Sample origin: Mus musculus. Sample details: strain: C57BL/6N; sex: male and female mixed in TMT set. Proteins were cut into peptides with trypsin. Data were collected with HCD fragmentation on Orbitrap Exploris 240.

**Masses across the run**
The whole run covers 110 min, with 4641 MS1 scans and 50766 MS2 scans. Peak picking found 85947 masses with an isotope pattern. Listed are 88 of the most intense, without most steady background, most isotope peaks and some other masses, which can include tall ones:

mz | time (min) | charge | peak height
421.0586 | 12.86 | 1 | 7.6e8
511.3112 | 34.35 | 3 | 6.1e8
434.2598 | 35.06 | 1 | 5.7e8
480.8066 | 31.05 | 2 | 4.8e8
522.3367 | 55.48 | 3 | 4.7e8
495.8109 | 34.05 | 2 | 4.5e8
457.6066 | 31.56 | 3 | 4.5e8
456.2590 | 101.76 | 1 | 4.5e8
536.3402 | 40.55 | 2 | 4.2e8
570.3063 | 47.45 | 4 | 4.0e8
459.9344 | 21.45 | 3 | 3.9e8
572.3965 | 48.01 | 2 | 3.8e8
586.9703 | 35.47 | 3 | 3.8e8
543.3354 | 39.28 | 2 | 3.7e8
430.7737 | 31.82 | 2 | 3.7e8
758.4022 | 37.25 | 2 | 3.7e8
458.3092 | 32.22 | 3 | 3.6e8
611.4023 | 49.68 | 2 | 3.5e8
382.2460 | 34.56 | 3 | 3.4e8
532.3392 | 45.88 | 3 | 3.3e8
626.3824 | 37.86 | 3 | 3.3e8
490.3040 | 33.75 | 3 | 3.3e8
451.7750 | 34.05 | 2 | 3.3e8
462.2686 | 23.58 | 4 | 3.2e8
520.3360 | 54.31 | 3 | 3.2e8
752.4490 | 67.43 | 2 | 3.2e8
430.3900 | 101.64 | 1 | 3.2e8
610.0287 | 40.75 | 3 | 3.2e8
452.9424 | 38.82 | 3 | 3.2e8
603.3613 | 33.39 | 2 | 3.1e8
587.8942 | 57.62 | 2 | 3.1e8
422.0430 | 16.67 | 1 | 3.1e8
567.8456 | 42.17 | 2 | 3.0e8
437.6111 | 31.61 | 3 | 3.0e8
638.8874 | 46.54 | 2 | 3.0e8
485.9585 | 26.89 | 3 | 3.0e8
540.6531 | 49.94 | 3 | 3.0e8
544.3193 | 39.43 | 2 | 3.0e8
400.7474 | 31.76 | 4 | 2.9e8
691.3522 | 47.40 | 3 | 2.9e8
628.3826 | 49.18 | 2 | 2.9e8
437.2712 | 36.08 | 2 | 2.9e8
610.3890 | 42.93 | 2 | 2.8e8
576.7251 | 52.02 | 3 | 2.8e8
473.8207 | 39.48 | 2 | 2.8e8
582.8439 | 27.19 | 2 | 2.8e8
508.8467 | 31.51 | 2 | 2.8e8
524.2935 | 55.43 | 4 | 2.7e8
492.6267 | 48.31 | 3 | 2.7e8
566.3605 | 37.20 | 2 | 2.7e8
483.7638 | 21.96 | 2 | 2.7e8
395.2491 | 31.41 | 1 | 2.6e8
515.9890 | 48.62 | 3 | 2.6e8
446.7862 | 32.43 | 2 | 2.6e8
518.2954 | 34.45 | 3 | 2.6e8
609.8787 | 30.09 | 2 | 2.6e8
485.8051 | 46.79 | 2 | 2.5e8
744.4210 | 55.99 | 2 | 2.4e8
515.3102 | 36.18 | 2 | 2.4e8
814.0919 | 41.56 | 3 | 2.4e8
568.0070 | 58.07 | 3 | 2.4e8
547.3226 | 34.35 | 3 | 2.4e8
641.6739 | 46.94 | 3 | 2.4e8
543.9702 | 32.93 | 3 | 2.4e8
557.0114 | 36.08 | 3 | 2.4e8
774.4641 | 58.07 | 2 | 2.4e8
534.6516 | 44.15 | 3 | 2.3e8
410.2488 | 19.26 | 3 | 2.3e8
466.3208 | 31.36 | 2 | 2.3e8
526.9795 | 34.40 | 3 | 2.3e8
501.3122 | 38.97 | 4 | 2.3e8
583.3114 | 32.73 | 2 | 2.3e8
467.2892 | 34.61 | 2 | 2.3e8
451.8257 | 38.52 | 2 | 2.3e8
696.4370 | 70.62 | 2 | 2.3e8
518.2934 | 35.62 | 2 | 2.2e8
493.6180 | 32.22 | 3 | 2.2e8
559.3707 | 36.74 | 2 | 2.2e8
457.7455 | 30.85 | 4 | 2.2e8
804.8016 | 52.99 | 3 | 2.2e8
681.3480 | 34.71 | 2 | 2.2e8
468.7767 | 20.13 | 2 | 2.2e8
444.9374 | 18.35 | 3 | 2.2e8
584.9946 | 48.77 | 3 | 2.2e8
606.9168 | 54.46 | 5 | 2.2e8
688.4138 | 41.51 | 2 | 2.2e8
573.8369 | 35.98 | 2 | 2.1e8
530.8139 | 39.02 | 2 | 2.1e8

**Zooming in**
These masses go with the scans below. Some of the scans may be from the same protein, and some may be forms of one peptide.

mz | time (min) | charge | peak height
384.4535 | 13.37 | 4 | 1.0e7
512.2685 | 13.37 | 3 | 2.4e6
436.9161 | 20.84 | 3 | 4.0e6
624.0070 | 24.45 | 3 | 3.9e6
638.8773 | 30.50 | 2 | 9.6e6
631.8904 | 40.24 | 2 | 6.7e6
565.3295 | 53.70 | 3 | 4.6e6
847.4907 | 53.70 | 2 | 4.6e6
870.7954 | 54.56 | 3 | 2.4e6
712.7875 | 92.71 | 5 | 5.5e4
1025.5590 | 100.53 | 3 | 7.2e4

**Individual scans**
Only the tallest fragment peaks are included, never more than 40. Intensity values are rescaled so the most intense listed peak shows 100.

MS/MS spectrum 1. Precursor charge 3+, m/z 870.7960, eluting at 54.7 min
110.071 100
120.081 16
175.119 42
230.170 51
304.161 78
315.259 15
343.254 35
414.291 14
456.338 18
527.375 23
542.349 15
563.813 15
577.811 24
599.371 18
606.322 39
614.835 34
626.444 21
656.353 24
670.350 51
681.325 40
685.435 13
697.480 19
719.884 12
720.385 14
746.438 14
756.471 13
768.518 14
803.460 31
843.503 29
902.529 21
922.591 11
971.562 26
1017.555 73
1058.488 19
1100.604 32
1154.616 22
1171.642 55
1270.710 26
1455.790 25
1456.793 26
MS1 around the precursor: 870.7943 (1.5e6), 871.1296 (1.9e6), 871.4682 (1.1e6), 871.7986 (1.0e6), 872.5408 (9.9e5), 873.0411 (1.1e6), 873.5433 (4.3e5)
Peptide: (+229.16)-LLAVAATAPPDAPNREEVFDER
Estimated confidence: fairly high
Protein: Vinculin (Vcl, Q64727)
Assignments:
immonium F: 120.081
y1: 175.119
whole tag: 230.170
y2: 304.161
a1: 315.259
b1: 343.254
b2: 456.338
b3: 527.375
b4: 626.444
y11^2: 681.325
b5: 697.480
b6: 768.518
b8-18: 922.591

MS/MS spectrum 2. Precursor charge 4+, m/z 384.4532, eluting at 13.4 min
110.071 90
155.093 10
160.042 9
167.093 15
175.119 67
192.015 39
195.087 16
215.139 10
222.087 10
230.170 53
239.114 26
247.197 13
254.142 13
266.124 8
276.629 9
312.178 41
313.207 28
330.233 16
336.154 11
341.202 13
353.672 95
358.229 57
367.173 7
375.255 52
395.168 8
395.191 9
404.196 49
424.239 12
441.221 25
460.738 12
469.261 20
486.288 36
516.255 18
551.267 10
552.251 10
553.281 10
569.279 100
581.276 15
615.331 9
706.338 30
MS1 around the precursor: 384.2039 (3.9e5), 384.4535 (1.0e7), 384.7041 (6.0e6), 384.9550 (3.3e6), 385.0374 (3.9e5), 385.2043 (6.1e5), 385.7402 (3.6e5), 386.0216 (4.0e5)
Peptide: (+229.16)-QQELTHQEHR
Estimated confidence: high
Protein: Vinculin (Vcl, Q64727)
Assignments:
immonium H: 110.071
y1: 175.119
internal LT: 215.139
whole tag: 230.170
internal TH: 239.114
internal HQ: 266.124
y4-17^2: 276.629
y2: 312.178
a1: 330.233
y5^2: 353.672
b1: 358.229
internal THQ: 367.173
internal HQE: 395.168
y6-18^2: 395.191
y6^2: 404.196
y3: 441.221
y7^2: 460.738
b2-17: 469.261
b2: 486.288
y8-18^2: 516.255
y4-18: 551.267
y4-17: 552.251
y4: 569.279
b3: 615.331
y5: 706.338

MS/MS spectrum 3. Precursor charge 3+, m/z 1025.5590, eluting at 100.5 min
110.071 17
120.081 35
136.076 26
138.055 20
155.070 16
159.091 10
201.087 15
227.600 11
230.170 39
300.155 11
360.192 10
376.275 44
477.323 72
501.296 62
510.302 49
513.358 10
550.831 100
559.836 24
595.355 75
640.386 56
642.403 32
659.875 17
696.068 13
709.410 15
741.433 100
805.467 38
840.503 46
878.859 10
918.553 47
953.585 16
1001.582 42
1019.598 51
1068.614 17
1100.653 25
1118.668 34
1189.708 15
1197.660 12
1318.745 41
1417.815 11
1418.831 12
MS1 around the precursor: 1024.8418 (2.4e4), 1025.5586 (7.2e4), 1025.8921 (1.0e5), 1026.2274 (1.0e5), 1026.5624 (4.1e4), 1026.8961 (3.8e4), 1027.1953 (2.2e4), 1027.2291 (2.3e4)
Peptide: (+229.16)-GILEYLTVAEVVETMEDLVTYTK(+229.16)
Estimated confidence: high
Protein: Vinculin (Vcl, Q64727)
Assignments:
immonium Y: 136.076
internal AE: 201.087
whole tag: 230.170
internal VAE: 300.155
y1: 376.275
y2: 477.323
b3: 513.358
y3: 640.386
b4: 642.403
y4: 741.433
b5: 805.467
y5: 840.503
b6: 918.553
y6: 953.585
b7-18: 1001.582
b7: 1019.598
y7: 1068.614
b8-18: 1100.653
b8: 1118.668
b9: 1189.708
y8: 1197.660
b10: 1318.745
b11: 1417.815

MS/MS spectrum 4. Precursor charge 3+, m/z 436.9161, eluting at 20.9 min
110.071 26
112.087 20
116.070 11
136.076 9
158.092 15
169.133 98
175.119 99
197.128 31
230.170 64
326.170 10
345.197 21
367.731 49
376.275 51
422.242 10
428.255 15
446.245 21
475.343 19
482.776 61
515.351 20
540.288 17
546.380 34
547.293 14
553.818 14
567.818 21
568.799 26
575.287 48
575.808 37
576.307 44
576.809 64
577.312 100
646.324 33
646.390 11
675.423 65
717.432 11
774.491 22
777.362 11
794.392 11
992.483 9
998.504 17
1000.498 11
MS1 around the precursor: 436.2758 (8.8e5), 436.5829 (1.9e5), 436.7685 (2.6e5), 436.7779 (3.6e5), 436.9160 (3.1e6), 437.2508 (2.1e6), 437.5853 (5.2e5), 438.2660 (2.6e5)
Peptide: (+229.16)-DTEAMK(+229.16)R
Estimated confidence: high
Protein: Vinculin (Vcl, Q64727)
Assignments:
immonium R-17: 112.087
y1-17: 158.092
y1: 175.119
whole tag: 230.170
b1: 345.197
y4^2: 367.731
b2: 446.245
y6^2: 482.776
y2-17: 515.351
a3: 547.293
b6^2: 567.818
b3: 575.287
b4: 646.324
y3-17: 646.390
y4-17: 717.432
b5: 777.362

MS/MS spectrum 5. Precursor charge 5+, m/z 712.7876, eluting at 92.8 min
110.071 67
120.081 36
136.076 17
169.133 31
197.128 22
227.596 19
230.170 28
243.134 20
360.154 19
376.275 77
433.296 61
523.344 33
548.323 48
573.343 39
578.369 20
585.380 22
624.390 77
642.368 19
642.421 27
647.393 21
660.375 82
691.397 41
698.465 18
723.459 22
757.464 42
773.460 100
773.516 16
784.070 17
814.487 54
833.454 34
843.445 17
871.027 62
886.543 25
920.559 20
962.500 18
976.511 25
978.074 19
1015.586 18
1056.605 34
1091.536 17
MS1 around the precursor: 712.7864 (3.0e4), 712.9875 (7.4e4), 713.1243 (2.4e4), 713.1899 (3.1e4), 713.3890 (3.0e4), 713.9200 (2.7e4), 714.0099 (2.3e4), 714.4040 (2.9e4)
Peptide: (+229.16)-TIESILEPVAQQISHLVIMHEEGEVDGK(+229.16)
Estimated confidence: fairly high
Protein: Vinculin (Vcl, Q64727)
Assignments:
immonium H: 110.071
internal PV-28: 169.133
internal PV: 197.128
whole tag: 230.170
internal IE: 243.134
y1: 376.275
y2: 433.296
y3: 548.323
b3: 573.343
b4-18: 642.368
y4: 647.393
b4: 660.375
b5: 773.460
y6: 833.454
b6: 886.543
y7: 962.500
b7: 1015.586
y8: 1091.536

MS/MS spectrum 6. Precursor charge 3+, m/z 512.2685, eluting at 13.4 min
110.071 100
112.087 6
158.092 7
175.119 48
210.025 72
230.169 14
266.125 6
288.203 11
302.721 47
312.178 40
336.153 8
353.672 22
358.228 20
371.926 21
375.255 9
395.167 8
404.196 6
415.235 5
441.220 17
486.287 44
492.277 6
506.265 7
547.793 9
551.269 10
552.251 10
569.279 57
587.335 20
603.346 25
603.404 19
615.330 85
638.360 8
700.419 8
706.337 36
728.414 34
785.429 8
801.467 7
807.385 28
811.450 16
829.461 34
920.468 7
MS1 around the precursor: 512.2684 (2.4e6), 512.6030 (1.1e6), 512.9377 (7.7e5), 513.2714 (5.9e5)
Same neutral mass as scan 2, in a different charge state and at about the same time. Shared peaks include that scan's b3, y1, y2, y3, y4, y5, y5^2 and y6^2.
Peptide: (+229.16)-QQELTHQEHR
Estimated confidence: high
Protein: Vinculin (Vcl, Q64727)
Assignments:
immonium H: 110.071
immonium R-17: 112.087
y1-17: 158.092
y1: 175.119
whole tag: 230.169
internal HQ: 266.125
y2: 312.178
y5^2: 353.672
b1: 358.228
internal HQE: 395.167
y6^2: 404.196
y3: 441.220
b2: 486.287
prec-18^3: 506.265
b7^2: 547.793
y4-18: 551.269
y4-17: 552.251
y4: 569.279
a3: 587.335
b3: 615.330
a4: 700.419
y5: 706.337
b4: 728.414
a5: 801.467
y6: 807.385
b5-18: 811.450
b5: 829.461
y7: 920.468

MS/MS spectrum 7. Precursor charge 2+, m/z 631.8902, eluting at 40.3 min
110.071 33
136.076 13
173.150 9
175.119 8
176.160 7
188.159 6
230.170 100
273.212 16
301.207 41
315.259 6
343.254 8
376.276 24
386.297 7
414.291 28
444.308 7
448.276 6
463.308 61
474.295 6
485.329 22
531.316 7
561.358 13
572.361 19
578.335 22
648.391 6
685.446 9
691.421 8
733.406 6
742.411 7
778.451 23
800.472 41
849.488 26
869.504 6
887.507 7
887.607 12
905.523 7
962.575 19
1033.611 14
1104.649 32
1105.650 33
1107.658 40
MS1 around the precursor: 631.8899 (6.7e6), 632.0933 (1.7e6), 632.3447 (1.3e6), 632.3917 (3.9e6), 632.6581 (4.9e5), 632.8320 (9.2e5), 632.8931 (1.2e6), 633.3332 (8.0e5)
Peptide: (+229.16)-ALASIDSK(+229.16)
Estimated confidence: high
Protein: Vinculin (Vcl, Q64727)
Assignments:
whole tag: 230.170
a1: 273.212
b1: 301.207
y1: 376.276
a2: 386.297
b2: 414.291
y2: 463.308
b3: 485.329
b4: 572.361
y3: 578.335
b5: 685.446
y4: 691.421
y5: 778.451
b6: 800.472
y6: 849.488
b7: 887.507
y7: 962.575

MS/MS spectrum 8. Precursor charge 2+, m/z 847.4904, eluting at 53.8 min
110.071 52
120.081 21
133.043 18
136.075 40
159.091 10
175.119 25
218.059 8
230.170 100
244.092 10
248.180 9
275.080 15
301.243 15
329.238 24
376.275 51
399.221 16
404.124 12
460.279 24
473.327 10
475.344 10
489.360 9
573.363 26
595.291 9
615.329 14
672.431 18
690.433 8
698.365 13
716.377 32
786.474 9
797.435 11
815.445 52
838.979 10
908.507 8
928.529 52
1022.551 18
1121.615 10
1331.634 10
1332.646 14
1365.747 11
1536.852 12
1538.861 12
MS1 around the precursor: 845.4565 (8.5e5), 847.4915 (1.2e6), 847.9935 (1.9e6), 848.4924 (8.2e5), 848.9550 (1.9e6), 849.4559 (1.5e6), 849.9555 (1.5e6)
Peptide: (+229.16)-VMLVNSMNTVK(+229.16)
Estimated confidence: high
Protein: Vinculin (Vcl, Q64727)
Assignments:
whole tag: 230.170
a1: 301.243
b1: 329.238
y1: 376.275
b2: 460.279
y2: 475.344
b3: 573.363
b4: 672.431
y4: 690.433
b5: 786.474
prec-17^2: 838.979
y6: 908.507
y7: 1022.551
y8: 1121.615
y10: 1365.747

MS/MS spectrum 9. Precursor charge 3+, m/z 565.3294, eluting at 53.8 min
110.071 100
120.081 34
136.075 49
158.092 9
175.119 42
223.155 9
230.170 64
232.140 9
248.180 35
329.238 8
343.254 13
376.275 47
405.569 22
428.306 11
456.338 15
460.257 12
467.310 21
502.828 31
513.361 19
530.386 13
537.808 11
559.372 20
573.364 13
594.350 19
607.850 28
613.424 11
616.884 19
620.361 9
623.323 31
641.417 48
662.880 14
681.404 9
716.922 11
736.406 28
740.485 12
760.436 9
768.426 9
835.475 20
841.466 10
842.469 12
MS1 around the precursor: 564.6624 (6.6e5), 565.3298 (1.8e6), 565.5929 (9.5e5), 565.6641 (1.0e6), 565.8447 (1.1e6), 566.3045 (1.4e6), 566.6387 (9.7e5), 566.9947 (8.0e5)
Same neutral mass as scan 8, at another charge and at about the same time. Recurring here: that scan's b1, b3 and y1.
Peptide: (+229.16)-VMLVNSMNTVK(+229.16)
Estimated confidence: fairly high
Protein: Vinculin (Vcl, Q64727)
Assignments:
whole tag: 230.170
b1: 329.238
y1: 376.275
y3-17: 559.372
b3: 573.364

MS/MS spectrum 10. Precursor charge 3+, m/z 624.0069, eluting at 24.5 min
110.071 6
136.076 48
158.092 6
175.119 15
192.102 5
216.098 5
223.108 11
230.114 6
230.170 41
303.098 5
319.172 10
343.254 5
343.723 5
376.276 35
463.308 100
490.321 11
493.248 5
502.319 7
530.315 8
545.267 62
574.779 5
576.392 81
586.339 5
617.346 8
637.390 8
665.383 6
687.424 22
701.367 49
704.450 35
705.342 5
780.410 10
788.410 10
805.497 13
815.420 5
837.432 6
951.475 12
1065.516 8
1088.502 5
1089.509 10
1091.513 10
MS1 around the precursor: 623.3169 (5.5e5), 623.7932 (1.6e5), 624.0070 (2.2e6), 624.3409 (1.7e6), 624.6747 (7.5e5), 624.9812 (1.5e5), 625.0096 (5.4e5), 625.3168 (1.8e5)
Peptide: YSGK(+229.16)DGNNTQLSK(+229.16)
Estimated confidence: high
Protein: Protein S100-A11 (S100a11, P50543)
Assignments:
immonium Y: 136.076
internal NT: 216.098
a2: 223.108
internal TQ: 230.114
whole tag: 230.170
y4-18^2: 343.723
y1: 376.276
y2: 463.308
internal SGK(+229.16): 502.319
internal GK(+229.16)D: 530.315
b9-18^2: 574.779
y3: 576.392
internal SGK(+229.16)D: 617.346
a4: 637.390
b4: 665.383
y4-17: 687.424
y4: 704.450
b5: 780.410
y5: 805.497
b6: 837.432
b7: 951.475
b8: 1065.516

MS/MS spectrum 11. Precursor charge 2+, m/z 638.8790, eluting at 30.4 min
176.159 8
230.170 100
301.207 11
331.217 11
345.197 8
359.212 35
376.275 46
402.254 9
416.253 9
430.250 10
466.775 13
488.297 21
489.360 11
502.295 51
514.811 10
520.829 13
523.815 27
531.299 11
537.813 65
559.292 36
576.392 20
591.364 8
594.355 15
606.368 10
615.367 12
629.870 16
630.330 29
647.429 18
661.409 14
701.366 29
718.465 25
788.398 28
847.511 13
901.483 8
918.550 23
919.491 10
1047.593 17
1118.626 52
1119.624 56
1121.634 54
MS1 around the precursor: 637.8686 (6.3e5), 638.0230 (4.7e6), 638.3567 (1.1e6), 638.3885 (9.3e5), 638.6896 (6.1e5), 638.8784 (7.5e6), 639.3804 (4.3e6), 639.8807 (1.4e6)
Peptide: (+229.16)-EAEAASIK(+229.16)
Estimated confidence: high
Protein: Vinculin (Vcl, Q64727)
Assignments:
whole tag: 230.170
a1: 331.217
b1: 359.212
y1: 376.275
a2: 402.254
b2: 430.250
y2: 489.360
a3: 531.299
b3: 559.292
y3: 576.392
prec-18^2: 629.870
b4: 630.330
y4: 647.429
b5: 701.366
y5: 718.465
b6: 788.398
y6: 847.511
b7: 901.483
y7: 918.550

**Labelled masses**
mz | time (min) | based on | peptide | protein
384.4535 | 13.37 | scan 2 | (+229.16)-QQELTHQEHR | Vcl
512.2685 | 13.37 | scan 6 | (+229.16)-QQELTHQEHR | Vcl
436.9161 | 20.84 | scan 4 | (+229.16)-DTEAMK(+229.16)R | Vcl
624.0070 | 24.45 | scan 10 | YSGK(+229.16)DGNNTQLSK(+229.16) | S100a11
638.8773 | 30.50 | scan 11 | (+229.16)-EAEAASIK(+229.16) | Vcl
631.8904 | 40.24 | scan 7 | (+229.16)-ALASIDSK(+229.16) | Vcl
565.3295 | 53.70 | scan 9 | (+229.16)-VMLVNSMNTVK(+229.16) | Vcl
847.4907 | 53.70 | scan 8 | (+229.16)-VMLVNSMNTVK(+229.16) | Vcl
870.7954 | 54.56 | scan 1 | (+229.16)-LLAVAATAPPDAPNREEVFDER | Vcl
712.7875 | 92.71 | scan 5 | (+229.16)-TIESILEPVAQQISHLVIMHEEGEVDGK(+229.16) | Vcl
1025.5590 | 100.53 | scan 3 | (+229.16)-GILEYLTVAEVVETMEDLVTYTK(+229.16) | Vcl

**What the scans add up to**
- Scans 1, 2, 3, 4, 5, 6, 7, 8, 9 and 11: 8 peptides of Vinculin (Vcl, Q64727). These scans cover residues 8-35, 140-162, 179-199, 262-276, 608-629 and 1040-1047 of its 1066 residues.